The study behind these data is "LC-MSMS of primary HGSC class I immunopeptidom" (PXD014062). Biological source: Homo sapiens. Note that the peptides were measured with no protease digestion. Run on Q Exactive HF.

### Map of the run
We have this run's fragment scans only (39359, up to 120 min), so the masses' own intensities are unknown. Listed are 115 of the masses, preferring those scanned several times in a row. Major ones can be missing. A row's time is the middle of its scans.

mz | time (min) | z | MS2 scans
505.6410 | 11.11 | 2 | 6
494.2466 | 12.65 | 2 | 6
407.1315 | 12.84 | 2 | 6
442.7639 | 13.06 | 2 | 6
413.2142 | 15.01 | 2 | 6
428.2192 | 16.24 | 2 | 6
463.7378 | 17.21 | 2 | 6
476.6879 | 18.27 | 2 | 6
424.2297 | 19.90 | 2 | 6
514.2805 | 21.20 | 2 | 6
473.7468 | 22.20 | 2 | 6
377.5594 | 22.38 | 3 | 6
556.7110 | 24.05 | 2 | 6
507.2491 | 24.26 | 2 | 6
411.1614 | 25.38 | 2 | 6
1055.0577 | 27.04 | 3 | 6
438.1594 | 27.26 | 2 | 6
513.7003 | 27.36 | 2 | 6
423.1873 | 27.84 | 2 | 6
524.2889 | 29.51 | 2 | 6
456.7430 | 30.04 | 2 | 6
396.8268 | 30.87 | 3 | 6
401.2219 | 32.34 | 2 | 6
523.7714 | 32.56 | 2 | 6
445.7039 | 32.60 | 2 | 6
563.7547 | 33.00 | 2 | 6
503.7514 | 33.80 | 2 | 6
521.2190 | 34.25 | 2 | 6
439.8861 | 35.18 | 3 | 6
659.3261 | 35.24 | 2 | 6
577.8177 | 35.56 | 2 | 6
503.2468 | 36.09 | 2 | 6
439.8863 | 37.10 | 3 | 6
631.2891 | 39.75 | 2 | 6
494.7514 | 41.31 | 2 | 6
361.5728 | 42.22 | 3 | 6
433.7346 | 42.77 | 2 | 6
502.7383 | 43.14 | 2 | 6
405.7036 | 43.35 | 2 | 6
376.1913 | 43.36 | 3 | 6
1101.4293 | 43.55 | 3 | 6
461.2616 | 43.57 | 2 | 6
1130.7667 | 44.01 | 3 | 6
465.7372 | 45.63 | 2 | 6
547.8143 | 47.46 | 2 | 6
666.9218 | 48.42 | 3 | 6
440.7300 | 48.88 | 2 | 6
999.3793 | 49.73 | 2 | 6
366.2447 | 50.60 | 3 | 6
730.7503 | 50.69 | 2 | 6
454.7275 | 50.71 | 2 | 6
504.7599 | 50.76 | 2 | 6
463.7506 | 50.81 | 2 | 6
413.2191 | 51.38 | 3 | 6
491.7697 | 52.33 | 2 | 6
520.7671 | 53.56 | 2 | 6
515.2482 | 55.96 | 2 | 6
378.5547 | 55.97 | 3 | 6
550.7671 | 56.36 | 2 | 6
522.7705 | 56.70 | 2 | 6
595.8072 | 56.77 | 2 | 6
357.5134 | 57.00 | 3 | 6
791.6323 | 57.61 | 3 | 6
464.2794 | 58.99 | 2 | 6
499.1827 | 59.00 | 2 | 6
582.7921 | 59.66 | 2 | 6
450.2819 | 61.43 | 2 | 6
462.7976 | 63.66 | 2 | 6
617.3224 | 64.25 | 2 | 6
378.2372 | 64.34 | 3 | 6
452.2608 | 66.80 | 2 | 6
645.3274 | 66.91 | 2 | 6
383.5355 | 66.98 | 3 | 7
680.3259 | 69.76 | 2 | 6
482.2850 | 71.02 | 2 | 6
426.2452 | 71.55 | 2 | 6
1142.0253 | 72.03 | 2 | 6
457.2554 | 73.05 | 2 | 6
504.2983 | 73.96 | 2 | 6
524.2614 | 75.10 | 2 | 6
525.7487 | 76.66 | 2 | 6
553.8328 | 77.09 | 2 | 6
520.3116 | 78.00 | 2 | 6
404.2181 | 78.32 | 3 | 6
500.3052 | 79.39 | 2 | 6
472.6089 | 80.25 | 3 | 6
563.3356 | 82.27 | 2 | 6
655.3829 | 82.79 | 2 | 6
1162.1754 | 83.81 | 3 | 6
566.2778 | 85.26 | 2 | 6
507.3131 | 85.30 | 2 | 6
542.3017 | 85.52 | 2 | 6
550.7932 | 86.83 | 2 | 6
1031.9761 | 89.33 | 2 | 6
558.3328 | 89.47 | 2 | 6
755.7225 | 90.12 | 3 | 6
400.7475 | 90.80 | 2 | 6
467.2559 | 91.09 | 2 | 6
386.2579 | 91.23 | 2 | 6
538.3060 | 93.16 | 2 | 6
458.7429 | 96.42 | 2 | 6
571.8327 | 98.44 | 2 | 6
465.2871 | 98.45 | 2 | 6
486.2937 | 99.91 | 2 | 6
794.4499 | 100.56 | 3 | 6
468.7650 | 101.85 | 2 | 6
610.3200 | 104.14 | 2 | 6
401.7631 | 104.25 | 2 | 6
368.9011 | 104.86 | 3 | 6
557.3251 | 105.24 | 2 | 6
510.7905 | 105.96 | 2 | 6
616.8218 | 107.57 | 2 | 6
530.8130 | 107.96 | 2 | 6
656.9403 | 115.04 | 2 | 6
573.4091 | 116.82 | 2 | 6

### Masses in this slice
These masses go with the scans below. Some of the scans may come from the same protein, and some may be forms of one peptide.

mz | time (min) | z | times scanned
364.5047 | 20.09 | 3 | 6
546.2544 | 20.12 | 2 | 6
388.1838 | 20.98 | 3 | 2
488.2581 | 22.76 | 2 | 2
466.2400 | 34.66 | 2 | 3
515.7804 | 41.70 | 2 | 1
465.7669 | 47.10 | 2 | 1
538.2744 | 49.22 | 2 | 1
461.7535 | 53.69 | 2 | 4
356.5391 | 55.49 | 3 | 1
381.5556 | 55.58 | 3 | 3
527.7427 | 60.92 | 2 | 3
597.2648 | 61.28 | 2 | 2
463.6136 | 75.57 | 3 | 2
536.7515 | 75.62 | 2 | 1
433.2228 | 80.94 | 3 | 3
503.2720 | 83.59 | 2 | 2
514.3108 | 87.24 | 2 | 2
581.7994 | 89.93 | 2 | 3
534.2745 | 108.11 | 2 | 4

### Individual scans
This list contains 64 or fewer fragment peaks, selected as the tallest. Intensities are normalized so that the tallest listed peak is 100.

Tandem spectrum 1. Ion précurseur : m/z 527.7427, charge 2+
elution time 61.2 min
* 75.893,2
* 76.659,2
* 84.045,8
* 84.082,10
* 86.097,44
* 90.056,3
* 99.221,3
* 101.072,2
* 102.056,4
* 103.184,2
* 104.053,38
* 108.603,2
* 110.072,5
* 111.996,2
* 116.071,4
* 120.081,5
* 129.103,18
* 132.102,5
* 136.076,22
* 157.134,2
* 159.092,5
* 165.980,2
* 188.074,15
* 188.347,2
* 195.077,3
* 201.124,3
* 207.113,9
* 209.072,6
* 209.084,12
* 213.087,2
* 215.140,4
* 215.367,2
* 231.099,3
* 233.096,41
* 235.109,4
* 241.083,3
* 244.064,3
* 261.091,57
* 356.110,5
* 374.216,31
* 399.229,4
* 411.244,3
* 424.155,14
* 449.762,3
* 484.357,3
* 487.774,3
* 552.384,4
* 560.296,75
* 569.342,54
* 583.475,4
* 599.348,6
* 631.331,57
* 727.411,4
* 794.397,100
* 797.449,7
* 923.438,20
Shortlist: {"MEYAWGRAA": "99%"}
Matched peaks: immonium E-H2O 84.045 | y1 90.056 | immonium E 102.056 | immonium M 104.053 | immonium Y 136.076 | immonium W 159.092 | int YA-CO 207.113 | a2 233.096 | int YA 235.109 | b2 261.091 | y4 374.216 | b3 424.155 | y5 560.296 | y6 631.331 | y7 794.397 | y8 923.438

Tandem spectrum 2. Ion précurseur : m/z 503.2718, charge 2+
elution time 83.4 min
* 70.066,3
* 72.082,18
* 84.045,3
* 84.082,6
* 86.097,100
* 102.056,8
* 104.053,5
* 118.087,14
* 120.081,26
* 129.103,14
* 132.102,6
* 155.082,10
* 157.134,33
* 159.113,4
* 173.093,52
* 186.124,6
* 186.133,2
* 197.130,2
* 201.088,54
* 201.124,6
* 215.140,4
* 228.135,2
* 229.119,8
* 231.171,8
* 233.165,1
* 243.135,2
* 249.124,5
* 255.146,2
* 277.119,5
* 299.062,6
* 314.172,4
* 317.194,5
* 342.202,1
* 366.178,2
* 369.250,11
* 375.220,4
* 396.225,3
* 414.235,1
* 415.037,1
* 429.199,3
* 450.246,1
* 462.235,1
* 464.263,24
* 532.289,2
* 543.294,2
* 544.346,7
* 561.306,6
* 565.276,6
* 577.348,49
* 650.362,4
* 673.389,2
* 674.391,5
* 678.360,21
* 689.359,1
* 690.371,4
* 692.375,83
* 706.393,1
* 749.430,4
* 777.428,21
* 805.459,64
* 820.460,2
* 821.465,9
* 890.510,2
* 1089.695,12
Shortlist: {"AEIDLFRAA": "99%"}
Matched peaks: immonium E-H2O 84.045 | immonium L/I 86.097 | immonium E 102.056 | immonium F 120.081 | a2 173.093 | b2 201.088 | int ID-CO 201.124 | int EI-CO 215.140 | int ID 229.119 | int EI 243.135 | b3 314.172 | y3 317.194 | int IDL 342.202 | b4 429.199 | y4 464.263 | int DLFR 532.289 | y5 577.348 | b6 689.359 | y6 692.375 | y7 805.459

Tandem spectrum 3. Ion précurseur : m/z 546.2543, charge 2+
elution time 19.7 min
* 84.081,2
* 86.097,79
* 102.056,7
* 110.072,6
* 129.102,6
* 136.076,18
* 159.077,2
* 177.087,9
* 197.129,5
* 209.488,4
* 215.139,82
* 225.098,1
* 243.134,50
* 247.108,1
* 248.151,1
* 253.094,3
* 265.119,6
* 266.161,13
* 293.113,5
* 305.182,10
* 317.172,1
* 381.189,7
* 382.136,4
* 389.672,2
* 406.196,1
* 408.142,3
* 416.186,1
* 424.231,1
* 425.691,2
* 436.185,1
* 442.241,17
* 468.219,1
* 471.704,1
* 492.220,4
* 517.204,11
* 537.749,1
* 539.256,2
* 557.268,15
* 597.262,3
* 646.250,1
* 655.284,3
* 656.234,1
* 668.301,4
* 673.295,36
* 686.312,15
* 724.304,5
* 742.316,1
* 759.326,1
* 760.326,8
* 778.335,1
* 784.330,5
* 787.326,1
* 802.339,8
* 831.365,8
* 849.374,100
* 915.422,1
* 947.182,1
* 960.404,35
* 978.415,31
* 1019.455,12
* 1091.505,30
Shortlist: {"LEYEDHKSA": "99%"}
Matched peaks: immonium K-NH3 84.081 | immonium L/I 86.097 | immonium E 102.056 | immonium H 110.072 | immonium Y 136.076 | y2-H2O 159.077 | y2 177.087 | a2 215.139 | int DH-CO 225.098 | b2 243.134 | int DH 253.094 | int EY-CO 265.119 | int HK 266.161 | int EY 293.113 | y3 305.182 | int DHK 381.189 | int EDH 382.136 | b3 406.196 | int YED 408.142 | y7-H2O++ 416.186 | y4-H2O 424.231 | y4 442.241 | int DHKS 468.219 | y5-H2O 539.256 | y5 557.268 | y6-H2O 668.301 | y6 686.312 | b6 787.326 | y7-H2O 831.365 | y7 849.374 | b7 915.422 | y8-H2O 960.404 | y8 978.415 | precursor 1091.505

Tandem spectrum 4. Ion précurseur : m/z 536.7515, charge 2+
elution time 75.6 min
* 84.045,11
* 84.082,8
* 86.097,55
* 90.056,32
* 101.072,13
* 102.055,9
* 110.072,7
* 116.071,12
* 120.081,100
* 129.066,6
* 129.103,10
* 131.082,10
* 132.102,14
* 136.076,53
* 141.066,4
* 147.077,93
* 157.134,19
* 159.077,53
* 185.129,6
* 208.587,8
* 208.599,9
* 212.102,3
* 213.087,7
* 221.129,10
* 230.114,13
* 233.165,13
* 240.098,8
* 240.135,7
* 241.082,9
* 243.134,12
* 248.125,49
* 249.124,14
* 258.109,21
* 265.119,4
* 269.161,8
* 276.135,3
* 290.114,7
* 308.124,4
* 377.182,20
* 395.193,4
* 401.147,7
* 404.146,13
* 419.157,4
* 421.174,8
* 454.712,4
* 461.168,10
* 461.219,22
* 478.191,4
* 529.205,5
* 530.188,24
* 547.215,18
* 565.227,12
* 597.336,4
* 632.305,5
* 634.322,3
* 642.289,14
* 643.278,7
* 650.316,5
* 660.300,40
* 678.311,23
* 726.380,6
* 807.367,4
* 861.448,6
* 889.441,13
Shortlist: {"QEYGSIFTGA": "99%"}
Matched peaks: immonium E-H2O 84.045 | immonium L/I 86.097 | y1 90.056 | a1 101.072 | immonium E 102.055 | immonium F 120.081 | y2-H2O 129.066 | int TG-CO 131.082 | immonium Y 136.076 | int TG-H2O 141.066 | y2 147.077 | int TG 159.077 | int FT-CO 221.129 | a2 230.114 | b2-H2O 240.098 | b2-NH3 241.082 | y3 248.125 | int FT 249.124 | b2 258.109 | int YGS-H2O 290.114 | int YGS 308.124 | y4-H2O 377.182 | y4 395.193 | b3-NH3 404.146 | b3 421.174 | b4-NH3 461.168 | b4 478.191 | b5-H2O 547.215 | b5 565.227 | y7-H2O 634.322 | a6 650.316 | b6-H2O 660.300 | b6 678.311 | b7-H2O 807.367

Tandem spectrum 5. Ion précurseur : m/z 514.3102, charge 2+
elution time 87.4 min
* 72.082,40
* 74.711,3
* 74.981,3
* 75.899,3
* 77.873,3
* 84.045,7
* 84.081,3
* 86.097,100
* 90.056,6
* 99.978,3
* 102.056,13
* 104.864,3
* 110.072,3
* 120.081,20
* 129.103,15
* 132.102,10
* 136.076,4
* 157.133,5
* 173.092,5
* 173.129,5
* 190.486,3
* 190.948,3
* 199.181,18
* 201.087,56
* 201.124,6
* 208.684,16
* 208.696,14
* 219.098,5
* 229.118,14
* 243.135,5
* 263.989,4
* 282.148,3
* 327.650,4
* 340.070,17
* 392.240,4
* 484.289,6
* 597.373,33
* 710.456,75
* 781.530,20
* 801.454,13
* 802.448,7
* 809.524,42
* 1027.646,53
Shortlist: {"RIVDLLVEA": "98%"}
Matched peaks: immonium V 72.082 | immonium E-H2O 84.045 | immonium L/I 86.097 | y1 90.056 | immonium E 102.056 | y2-H2O 201.087 | int DL-CO 201.124 | y2 219.098 | int DL 229.118 | b4 484.289 | b5 597.373 | b6 710.456 | a7 781.530 | b7 809.524

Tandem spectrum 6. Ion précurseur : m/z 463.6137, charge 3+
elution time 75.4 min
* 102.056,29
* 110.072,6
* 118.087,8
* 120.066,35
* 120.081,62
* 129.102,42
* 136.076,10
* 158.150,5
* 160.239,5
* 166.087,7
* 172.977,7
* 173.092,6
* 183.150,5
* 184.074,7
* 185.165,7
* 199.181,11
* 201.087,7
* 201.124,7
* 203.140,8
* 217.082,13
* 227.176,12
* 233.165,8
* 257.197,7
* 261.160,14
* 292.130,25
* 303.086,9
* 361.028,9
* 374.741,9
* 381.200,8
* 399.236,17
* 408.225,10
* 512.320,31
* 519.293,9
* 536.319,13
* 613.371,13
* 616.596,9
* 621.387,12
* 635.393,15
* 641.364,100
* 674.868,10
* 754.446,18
Shortlist: {"RELLEIVKKNF": "99%"}
Matched peaks: immonium E 102.056 | immonium F 120.081 | y1 166.087 | int LL-CO 199.181 | int LL 227.176 | int KK 257.197 | y6++ 374.741 | b3 399.236 | y3 408.225 | b4 512.320 | y4-NH3 519.293 | y4 536.319 | a5 613.371 | y5 635.393 | b5 641.364 | b6 754.446

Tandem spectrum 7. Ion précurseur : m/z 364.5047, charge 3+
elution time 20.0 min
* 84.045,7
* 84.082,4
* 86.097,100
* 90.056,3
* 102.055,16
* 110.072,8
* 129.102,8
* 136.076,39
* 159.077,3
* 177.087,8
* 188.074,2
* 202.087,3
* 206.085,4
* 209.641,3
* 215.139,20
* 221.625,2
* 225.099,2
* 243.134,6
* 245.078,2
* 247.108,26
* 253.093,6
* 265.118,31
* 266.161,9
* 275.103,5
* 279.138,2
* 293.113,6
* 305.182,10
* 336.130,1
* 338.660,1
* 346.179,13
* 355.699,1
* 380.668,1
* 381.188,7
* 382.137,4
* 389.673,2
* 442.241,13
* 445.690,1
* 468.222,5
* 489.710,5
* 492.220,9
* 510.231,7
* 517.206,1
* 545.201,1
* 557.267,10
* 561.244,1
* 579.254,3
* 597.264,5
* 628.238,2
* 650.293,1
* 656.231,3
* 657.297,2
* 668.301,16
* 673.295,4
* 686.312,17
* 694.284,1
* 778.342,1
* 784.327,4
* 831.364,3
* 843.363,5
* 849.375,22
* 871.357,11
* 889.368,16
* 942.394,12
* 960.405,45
Same neutral mass as scan 3, in a different charge state and at about the same time. Recurring here: scan 3's b2, y2, y3, y4, y5, y6 and y7.
Shortlist: {"LEYEDHKSA": "99%"}
Matched peaks: immonium E-H2O 84.045 | immonium K-NH3 84.082 | immonium L/I 86.097 | y1 90.056 | immonium E 102.055 | immonium H 110.072 | immonium Y 136.076 | y2-H2O 159.077 | y2 177.087 | a2 215.139 | y4++ 221.625 | int DH-CO 225.099 | b2 243.134 | int ED 245.078 | int DH 253.093 | int EY-CO 265.118 | int HK 266.161 | int EY-H2O 275.103 | y5++ 279.138 | int EY 293.113 | y3 305.182 | int DHK 381.188 | int EDH 382.137 | y4 442.241 | int DHKS 468.222 | y8++ 489.710 | int EDHK 510.231 | int YEDH 545.201 | y5 557.267 | y6-H2O 668.301 | y6 686.312 | y7-H2O 831.364 | y7 849.375 | y8-H2O 960.405

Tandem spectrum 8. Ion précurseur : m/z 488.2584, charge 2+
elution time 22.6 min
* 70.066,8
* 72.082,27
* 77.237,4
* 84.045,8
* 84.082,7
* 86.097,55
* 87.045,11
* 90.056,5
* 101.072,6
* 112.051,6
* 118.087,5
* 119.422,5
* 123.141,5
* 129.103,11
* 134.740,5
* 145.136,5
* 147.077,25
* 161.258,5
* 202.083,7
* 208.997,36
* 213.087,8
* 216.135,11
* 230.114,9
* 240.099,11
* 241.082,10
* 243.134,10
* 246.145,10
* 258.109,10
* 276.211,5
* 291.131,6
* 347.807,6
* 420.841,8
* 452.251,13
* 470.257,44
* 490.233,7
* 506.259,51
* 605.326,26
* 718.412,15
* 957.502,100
Shortlist: {"QELVSKNSA": "99%"}
Matched peaks: immonium V 72.082 | immonium E-H2O 84.045 | immonium K-NH3 84.082 | immonium L/I 86.097 | y1 90.056 | a1 101.072 | int NS 202.083 | int SK 216.135 | a2 230.114 | b2-H2O 240.099 | b2-NH3 241.082 | int EL 243.134 | b2 258.109 | y3 291.131 | b4-H2O 452.251 | y5 506.259 | y6 605.326 | y7 718.412

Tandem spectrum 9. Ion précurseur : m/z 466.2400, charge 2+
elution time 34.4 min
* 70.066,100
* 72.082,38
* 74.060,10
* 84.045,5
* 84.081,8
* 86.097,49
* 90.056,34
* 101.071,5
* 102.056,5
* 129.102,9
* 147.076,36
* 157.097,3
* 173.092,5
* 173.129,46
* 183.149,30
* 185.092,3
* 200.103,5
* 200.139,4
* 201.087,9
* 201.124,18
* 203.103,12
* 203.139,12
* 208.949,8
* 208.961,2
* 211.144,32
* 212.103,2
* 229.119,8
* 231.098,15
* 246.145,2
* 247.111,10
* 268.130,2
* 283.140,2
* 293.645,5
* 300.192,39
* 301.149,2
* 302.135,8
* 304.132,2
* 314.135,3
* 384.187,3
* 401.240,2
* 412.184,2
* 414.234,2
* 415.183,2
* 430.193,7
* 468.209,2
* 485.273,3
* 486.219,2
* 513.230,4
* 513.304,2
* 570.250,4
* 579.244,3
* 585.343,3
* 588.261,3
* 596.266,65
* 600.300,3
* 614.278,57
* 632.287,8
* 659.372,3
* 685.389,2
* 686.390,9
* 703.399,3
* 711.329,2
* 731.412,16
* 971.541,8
Shortlist: {"TEAQTTPLA": "99%"}
Matched peaks: immonium P 70.066 | a1 74.060 | immonium E-H2O 84.045 | immonium L/I 86.097 | y1 90.056 | immonium Q 101.071 | immonium E 102.056 | int EA-CO 173.092 | int PL-CO 183.149 | int AQ 200.103 | int EA 201.087 | a2 203.103 | y2 203.139 | int PL 211.144 | b2 231.098 | int AQT-H2O 283.140 | y3 300.192 | int AQT 301.149 | b3 302.135 | y4 401.240 | b4-H2O 412.184 | b4 430.193 | b5-H2O 513.230 | b6-H2O 614.278 | b6 632.287 | b7-H2O 711.329

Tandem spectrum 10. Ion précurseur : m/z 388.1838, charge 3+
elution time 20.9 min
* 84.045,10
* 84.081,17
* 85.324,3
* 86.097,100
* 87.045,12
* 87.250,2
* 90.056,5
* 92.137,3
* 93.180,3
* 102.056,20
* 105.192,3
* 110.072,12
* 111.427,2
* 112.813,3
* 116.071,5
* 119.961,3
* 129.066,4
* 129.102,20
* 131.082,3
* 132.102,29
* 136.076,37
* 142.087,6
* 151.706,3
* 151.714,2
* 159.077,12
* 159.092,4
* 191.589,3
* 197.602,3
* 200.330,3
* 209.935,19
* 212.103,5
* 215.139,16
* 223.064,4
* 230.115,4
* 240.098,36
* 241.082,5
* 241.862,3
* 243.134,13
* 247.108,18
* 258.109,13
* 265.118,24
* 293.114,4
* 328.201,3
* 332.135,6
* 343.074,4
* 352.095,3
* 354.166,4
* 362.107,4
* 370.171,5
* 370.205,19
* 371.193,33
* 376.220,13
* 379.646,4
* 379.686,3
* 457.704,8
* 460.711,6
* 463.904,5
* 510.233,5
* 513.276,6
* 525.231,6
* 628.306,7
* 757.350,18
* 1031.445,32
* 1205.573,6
Against scan 3, this peptide measures about 71.04 Da heavier. The peaks in common include that scan's b2. Moved by the same mass: that scan's y3 to 376.220 (y4 here), y4 to 513.276 (y5 here), y5 to 628.306 (y6 here), y6 to 757.350 (y7 here).
Shortlist: {"LEYEDHKSAA": "99%"}
Matched peaks: immonium E-H2O 84.045 | immonium K-NH3 84.081 | immonium L/I 86.097 | y1 90.056 | immonium E 102.056 | immonium H 110.072 | int SA-CO 131.082 | immonium Y 136.076 | int SA 159.077 | a2 215.139 | y3-H2O 230.115 | b2 243.134 | int EY-CO 265.118 | int EY 293.114 | y7-H2O++ 370.171 | y4 376.220 | y8++ 460.711 | int EDHK 510.233 | y5 513.276 | y9++ 525.231 | y6 628.306 | y7 757.350 | y9-H2O 1031.445

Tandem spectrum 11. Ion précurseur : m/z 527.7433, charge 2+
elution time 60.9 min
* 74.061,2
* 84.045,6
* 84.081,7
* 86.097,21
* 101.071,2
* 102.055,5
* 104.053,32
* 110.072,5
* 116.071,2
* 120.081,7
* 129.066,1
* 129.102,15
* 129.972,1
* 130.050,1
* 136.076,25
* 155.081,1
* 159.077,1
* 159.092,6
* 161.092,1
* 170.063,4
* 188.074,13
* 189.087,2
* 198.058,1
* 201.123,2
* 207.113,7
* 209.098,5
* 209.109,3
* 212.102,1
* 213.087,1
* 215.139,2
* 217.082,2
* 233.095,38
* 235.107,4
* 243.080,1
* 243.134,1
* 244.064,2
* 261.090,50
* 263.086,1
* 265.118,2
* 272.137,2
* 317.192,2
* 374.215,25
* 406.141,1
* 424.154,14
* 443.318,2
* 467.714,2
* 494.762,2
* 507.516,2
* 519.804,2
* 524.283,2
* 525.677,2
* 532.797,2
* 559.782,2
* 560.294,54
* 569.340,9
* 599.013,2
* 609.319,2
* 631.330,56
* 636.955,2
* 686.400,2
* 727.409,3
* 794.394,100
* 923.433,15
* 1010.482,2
Same precursor as scan 1 and at about the same time. Shared peaks include that scan's b2, b3, y4, y5, y6, y7 and y8.
Shortlist: {"MEYAWGRAA": "99%"}
Matched peaks: immonium E-H2O 84.045 | immonium E 102.055 | immonium M 104.053 | immonium Y 136.076 | immonium W 159.092 | y2 161.092 | int YA-CO 207.113 | a2 233.095 | int YA 235.107 | b2-H2O 243.080 | b2 261.090 | y5-NH3++ 272.137 | y3 317.192 | y4 374.215 | b3-H2O 406.141 | b3 424.154 | y5 560.294 | y6 631.330 | y7 794.394 | y8 923.433

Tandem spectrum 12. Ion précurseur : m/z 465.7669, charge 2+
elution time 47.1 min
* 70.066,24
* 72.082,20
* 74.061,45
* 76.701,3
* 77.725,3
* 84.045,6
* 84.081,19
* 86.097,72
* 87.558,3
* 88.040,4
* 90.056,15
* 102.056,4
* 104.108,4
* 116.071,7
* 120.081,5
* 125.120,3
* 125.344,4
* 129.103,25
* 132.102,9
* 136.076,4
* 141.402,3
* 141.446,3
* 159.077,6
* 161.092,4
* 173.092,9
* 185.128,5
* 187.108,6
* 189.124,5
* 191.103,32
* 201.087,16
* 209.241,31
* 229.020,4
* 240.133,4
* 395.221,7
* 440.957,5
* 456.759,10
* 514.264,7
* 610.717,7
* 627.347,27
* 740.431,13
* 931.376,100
Shortlist: {"KENAALLTA": "90%"}
Matched peaks: immonium T 74.061 | immonium E-H2O 84.045 | immonium K-NH3 84.081 | immonium L/I 86.097 | y1 90.056 | immonium E 102.056 | y2-H2O 173.092 | y2 191.103 | b2-H2O 240.133 | precursor-H2O++ 456.759 | b5 514.264 | b6 627.347 | b7 740.431

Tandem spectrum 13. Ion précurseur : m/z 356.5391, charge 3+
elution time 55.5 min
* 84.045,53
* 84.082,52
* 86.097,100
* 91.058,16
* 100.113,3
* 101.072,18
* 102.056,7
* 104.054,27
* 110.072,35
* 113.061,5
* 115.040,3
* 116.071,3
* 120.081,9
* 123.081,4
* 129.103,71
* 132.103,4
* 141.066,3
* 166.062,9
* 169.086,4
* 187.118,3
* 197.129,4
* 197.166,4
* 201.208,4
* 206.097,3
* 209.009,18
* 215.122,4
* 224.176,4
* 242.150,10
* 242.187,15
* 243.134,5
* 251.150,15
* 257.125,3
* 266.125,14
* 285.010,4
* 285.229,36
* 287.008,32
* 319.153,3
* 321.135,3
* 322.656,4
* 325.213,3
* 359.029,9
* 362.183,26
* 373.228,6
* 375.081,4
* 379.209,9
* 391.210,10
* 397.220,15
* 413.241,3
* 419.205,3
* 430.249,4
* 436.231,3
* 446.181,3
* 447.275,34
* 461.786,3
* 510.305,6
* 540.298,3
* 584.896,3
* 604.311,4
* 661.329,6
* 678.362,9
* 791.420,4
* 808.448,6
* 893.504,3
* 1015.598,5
Shortlist: {"KLMGQIHQL": "99%"}
Matched peaks: immonium Q-NH3 84.045 | immonium K-NH3 84.082 | immonium L/I 86.097 | immonium Q 101.072 | immonium M 104.054 | immonium H 110.072 | y1 132.103 | b3++ 187.118 | b2-H2O 224.176 | y2-H2O 242.150 | b2 242.187 | y2-NH3 243.134 | b3 373.228 | y3-H2O 379.209 | y3 397.220 | b4 430.249 | int GQIH 436.231 | y4 510.305 | b5-H2O 540.298 | y6-NH3 678.362 | b7-NH3 791.420 | b7 808.448

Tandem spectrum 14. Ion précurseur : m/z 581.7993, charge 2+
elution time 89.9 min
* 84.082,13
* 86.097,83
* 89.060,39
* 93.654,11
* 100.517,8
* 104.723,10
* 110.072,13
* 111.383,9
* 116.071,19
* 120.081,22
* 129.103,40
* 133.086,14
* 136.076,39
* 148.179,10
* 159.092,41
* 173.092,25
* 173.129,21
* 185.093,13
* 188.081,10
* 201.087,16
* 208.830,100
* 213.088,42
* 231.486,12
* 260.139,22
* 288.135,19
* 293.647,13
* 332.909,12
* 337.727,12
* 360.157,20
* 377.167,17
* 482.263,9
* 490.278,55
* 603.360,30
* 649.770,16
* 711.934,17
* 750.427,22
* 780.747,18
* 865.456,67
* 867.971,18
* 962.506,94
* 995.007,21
Shortlist: {"AEPDFIFRAP": "99%"}
Matched peaks: immonium L/I 86.097 | y1 116.071 | immonium F 120.081 | a2 173.092 | b2 201.087 | int PDF 360.157 | y4 490.278 | y5 603.360 | y6 750.427 | y7 865.456 | y8 962.506

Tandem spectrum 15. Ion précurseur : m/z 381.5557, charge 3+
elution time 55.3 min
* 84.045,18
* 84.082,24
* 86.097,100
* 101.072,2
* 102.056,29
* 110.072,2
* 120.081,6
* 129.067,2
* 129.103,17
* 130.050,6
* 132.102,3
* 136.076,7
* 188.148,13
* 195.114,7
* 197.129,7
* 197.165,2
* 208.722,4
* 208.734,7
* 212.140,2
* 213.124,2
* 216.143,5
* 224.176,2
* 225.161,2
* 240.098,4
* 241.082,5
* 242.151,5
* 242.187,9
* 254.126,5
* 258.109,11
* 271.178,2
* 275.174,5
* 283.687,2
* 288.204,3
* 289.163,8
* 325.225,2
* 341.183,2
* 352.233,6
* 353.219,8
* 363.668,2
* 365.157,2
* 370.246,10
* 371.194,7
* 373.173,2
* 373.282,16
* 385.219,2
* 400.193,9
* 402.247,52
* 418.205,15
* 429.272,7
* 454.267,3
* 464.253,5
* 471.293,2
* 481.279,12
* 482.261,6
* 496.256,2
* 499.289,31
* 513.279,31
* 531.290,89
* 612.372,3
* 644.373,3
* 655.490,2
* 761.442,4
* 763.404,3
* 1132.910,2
Shortlist: {"KLQELENRL": "99%"}
Matched peaks: immonium E-H2O 84.045 | immonium K-NH3 84.082 | immonium L/I 86.097 | immonium Q 101.072 | immonium E 102.056 | y1 132.102 | b2-H2O 224.176 | b2-NH3 225.161 | int QE-H2O 240.098 | int LQ 242.151 | b2 242.187 | int QE 258.109 | y2-NH3 271.178 | y2 288.204 | b3-H2O 352.233 | b3-NH3 353.219 | b3 370.246 | int LQE 371.194 | y3-NH3 385.219 | int ENR 400.193 | y3 402.247 | a4 471.293 | b4-H2O 481.279 | b4-NH3 482.261 | b4 499.289 | y4-H2O 513.279 | y4 531.290 | b5 612.372 | y5 644.373

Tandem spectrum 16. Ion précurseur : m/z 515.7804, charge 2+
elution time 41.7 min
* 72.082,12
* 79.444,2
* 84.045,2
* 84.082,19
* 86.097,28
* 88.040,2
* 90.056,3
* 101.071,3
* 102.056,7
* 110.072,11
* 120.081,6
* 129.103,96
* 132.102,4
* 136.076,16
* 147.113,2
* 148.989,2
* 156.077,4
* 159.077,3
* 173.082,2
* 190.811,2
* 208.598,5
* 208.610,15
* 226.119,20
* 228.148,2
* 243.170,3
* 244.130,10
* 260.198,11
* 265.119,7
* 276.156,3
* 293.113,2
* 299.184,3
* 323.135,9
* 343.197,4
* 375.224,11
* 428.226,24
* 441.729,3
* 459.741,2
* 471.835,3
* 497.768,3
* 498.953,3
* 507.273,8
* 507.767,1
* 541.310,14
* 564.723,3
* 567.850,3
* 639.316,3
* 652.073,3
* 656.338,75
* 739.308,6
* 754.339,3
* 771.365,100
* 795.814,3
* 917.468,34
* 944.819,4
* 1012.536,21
Shortlist: {"RAAEIDDKL": "99%"}
Matched peaks: immonium E-H2O 84.045 | immonium K-NH3 84.082 | immonium L/I 86.097 | immonium D 88.040 | immonium E 102.056 | y1 132.102 | b2 228.148 | y2-NH3 243.170 | int DK 244.130 | y2 260.198 | b3 299.184 | y3 375.224 | b4 428.226 | precursor-NH3++ 507.273 | b5 541.310 | b6-NH3 639.316 | b6 656.338 | b7-NH3 754.339 | b7 771.365

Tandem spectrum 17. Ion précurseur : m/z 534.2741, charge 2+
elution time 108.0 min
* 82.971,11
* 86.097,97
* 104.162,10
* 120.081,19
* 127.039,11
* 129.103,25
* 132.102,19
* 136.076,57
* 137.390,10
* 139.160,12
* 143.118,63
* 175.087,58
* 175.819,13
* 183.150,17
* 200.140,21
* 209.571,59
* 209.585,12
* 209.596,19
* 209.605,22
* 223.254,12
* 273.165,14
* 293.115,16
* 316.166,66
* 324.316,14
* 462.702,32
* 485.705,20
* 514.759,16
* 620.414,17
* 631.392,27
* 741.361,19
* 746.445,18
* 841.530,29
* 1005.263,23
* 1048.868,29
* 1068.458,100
Shortlist: no confident match

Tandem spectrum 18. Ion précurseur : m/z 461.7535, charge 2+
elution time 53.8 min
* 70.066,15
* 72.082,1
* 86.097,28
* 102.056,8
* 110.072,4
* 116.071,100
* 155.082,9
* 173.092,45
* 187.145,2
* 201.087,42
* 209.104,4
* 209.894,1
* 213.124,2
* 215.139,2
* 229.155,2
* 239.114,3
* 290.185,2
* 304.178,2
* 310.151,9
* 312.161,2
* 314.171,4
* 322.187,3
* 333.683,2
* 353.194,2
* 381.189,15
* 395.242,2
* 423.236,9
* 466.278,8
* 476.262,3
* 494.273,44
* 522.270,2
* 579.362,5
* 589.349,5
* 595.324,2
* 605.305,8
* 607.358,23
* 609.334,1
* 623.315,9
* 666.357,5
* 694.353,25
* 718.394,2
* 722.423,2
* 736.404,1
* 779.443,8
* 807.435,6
Shortlist: {"TALHIAEAP": "95%"}
Matched peaks: immonium P 70.066 | immonium L/I 86.097 | immonium E 102.056 | immonium H 110.072 | y1 116.071 | b2-H2O 155.082 | b2 173.092 | int AE 201.087 | b6++ 304.178 | int IAE 314.171 | int ALH 322.187 | a4 395.242 | b4 423.236 | a6 579.362 | b6-H2O 589.349 | b6 607.358 | b7-H2O 718.394 | b7 736.404 | a8 779.443 | b8 807.435

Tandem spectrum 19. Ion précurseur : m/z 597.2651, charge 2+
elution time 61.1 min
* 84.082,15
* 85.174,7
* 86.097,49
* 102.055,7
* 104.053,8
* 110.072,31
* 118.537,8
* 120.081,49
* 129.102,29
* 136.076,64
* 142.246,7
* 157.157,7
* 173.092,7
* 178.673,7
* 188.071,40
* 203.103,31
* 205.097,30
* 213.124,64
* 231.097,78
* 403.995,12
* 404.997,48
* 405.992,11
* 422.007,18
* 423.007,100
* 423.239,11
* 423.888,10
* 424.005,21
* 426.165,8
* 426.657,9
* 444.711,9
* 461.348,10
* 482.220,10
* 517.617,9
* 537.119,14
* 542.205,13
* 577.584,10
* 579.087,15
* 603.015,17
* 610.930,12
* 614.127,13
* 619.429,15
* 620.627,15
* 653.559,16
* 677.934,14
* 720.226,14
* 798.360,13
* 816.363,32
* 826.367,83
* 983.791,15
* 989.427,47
Shortlist: {"TEHSQYKDW": "90%"}
Matched peaks: immonium K-NH3 84.082 | immonium E 102.055 | immonium H 110.072 | immonium Y 136.076 | a2 203.103 | y1 205.097 | b2 231.097 | y7++ 482.220 | y6 826.367 | b8 989.427

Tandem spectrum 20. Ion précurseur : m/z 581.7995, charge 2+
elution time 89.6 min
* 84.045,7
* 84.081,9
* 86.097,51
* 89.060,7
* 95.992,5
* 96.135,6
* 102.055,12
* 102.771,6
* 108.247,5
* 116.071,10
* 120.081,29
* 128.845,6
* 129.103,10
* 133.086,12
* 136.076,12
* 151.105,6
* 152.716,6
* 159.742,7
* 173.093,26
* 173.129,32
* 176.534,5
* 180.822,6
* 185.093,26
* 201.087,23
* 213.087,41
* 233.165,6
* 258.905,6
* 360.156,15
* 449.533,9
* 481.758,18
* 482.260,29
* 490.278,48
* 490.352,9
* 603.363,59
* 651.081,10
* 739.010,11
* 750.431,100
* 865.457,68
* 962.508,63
Same precursor as scan 14 and at about the same time. Recurring here: that scan's b2, y1, y4, y5, y6, y7 and y8.
Shortlist: {"AEPDFIFRAP": "99%"}
Matched peaks: immonium E-H2O 84.045 | immonium L/I 86.097 | immonium E 102.055 | y1 116.071 | immonium F 120.081 | a2 173.093 | int PD-CO 185.093 | b2 201.087 | int PD 213.087 | int PDF 360.156 | y8++ 481.758 | y4 490.278 | y5 603.363 | y6 750.431 | y7 865.457 | y8 962.508

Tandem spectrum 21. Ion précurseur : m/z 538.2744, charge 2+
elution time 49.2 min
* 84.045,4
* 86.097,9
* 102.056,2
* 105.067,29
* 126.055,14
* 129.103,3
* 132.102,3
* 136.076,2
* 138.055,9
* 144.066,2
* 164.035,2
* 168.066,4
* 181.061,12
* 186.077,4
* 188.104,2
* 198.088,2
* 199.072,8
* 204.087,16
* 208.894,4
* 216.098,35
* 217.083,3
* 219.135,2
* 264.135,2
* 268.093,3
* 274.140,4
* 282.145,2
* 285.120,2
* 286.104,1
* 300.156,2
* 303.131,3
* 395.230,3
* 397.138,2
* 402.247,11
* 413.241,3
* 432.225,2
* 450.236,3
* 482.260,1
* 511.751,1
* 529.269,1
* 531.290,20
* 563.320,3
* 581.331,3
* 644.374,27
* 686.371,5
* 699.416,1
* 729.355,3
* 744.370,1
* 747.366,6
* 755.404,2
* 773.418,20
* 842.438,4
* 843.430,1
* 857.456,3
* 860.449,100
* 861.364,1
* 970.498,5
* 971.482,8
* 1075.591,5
Shortlist: {"SQSELENRL": "99%"}
Matched peaks: immonium E-H2O 84.045 | immonium L/I 86.097 | immonium E 102.056 | y1 132.102 | a2 188.104 | b2-H2O 198.088 | b2-NH3 199.072 | b2 216.098 | int SE 217.083 | b3-H2O 285.120 | b3-NH3 286.104 | b3 303.131 | y3 402.247 | precursor-H2O++ 529.269 | y4 531.290 | y5 644.374 | y6-H2O 755.404 | y6 773.418 | y7-H2O 842.438 | y7-NH3 843.430 | y7 860.449 | y8-H2O 970.498 | y8-NH3 971.482

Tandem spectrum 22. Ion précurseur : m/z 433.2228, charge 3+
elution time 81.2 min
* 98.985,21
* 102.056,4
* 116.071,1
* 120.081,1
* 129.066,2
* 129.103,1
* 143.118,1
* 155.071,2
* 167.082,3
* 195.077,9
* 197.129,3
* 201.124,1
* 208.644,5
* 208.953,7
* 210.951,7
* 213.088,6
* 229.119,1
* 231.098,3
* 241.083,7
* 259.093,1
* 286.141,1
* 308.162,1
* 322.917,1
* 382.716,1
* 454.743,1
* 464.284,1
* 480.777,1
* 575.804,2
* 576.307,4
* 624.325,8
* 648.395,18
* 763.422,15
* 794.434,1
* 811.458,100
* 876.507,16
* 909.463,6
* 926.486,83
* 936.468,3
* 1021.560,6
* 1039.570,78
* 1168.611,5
Shortlist: {"EELDGLFRRY": "90%"}
Matched peaks: a1 102.056 | immonium F 120.081 | int LD-CO 201.124 | int LD 229.119 | a2 231.098 | b2-H2O 241.083 | b2 259.093 | int LDG 286.141 | y7-H2O++ 454.743 | y9-H2O++ 575.804 | y4-NH3 624.325 | y6-NH3 794.434 | y6 811.458 | y7-NH3 909.463 | y7 926.486 | y8-H2O 1021.560 | y8 1039.570 | y9 1168.611

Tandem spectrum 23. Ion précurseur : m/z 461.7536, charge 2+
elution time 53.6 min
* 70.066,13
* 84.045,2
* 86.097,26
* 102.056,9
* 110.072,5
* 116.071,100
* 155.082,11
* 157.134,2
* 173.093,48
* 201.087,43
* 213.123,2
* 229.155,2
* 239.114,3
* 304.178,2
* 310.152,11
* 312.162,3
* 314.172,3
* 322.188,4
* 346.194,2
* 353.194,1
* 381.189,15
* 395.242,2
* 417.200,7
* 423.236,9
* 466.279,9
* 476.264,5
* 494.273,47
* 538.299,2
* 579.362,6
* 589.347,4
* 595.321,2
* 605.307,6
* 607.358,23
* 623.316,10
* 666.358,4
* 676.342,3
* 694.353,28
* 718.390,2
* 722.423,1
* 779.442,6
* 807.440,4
Same precursor as scan 18 and at about the same time. Recurring here: that scan's b2, b4, b6, b6++, b8 and y1.
Shortlist: {"TALHIAEAP": "95%"}
Matched peaks: immonium P 70.066 | immonium E-H2O 84.045 | immonium L/I 86.097 | immonium E 102.056 | immonium H 110.072 | y1 116.071 | b2-H2O 155.082 | b2 173.093 | int AE 201.087 | b6++ 304.178 | int IAE 314.172 | int ALH 322.188 | a4 395.242 | b4 423.236 | a6 579.362 | b6-H2O 589.347 | b6 607.358 | b7-H2O 718.390 | a8 779.442 | b8 807.440

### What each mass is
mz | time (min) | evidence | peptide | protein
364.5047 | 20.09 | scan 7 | LEYEDHKSA | HNRNPR
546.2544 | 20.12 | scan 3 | LEYEDHKSA | HNRNPR
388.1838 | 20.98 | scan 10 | LEYEDHKSAA | HNRNPR
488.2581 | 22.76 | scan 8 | QELVSKNSA | SYNE2
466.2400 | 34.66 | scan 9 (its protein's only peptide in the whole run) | TEAQTTPLA | SELPLG (rests on one peptide)
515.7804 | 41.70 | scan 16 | RAAEIDDKL | SYNE2
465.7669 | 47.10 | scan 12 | KENAALLTA | SYNPO
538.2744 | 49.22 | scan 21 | SQSELENRL | GOLGA5
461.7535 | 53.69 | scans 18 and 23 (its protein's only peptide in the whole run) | TALHIAEAP | NSUN5P2 (rests on one peptide)
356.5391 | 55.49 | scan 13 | KLMGQIHQL | GOLGA5
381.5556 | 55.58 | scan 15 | KLQELENRL | SYNE2
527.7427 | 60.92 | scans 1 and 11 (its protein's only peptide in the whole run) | MEYAWGRAA | PERP (rests on one peptide)
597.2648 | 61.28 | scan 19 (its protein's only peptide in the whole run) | TEHSQYKDW | TTC8 (rests on one peptide)
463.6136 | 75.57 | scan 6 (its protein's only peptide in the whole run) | RELLEIVKKNF | MAT2A (rests on one peptide)
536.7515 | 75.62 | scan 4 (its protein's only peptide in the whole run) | QEYGSIFTGA | WASHC1 (or a close relative) (rests on one peptide)
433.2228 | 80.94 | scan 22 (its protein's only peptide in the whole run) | EELDGLFRRY | MEF2D (rests on one peptide)
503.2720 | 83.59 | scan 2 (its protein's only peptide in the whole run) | AEIDLFRAA | KLHL26 (rests on one peptide)
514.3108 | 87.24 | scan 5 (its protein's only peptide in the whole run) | RIVDLLVEA | ENGASE (rests on one peptide)
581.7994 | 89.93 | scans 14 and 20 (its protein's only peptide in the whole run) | AEPDFIFRAP | RNF169 (rests on one peptide)
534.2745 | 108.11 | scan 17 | unlabelled | -

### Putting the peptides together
- Scans 3, 7 and 10: 2 peptides of Heterogeneous nuclear ribonucleoprotein R (HNRNPR, O43390). These scans cover residues 294-303 of its 633 residues.
- Scans 8, 15 and 16: 3 peptides of Nesprin-2 (SYNE2, Q8WXH0). These scans cover residues 2291-2299, 3334-3342 and 5988-5996 of its 6885 residues.
- Scans 13 and 21: 2 peptides of Golgin subfamily A member 5 (GOLGA5, Q8TBA6). These scans cover residues 484-492 and 583-591 of its 731 residues.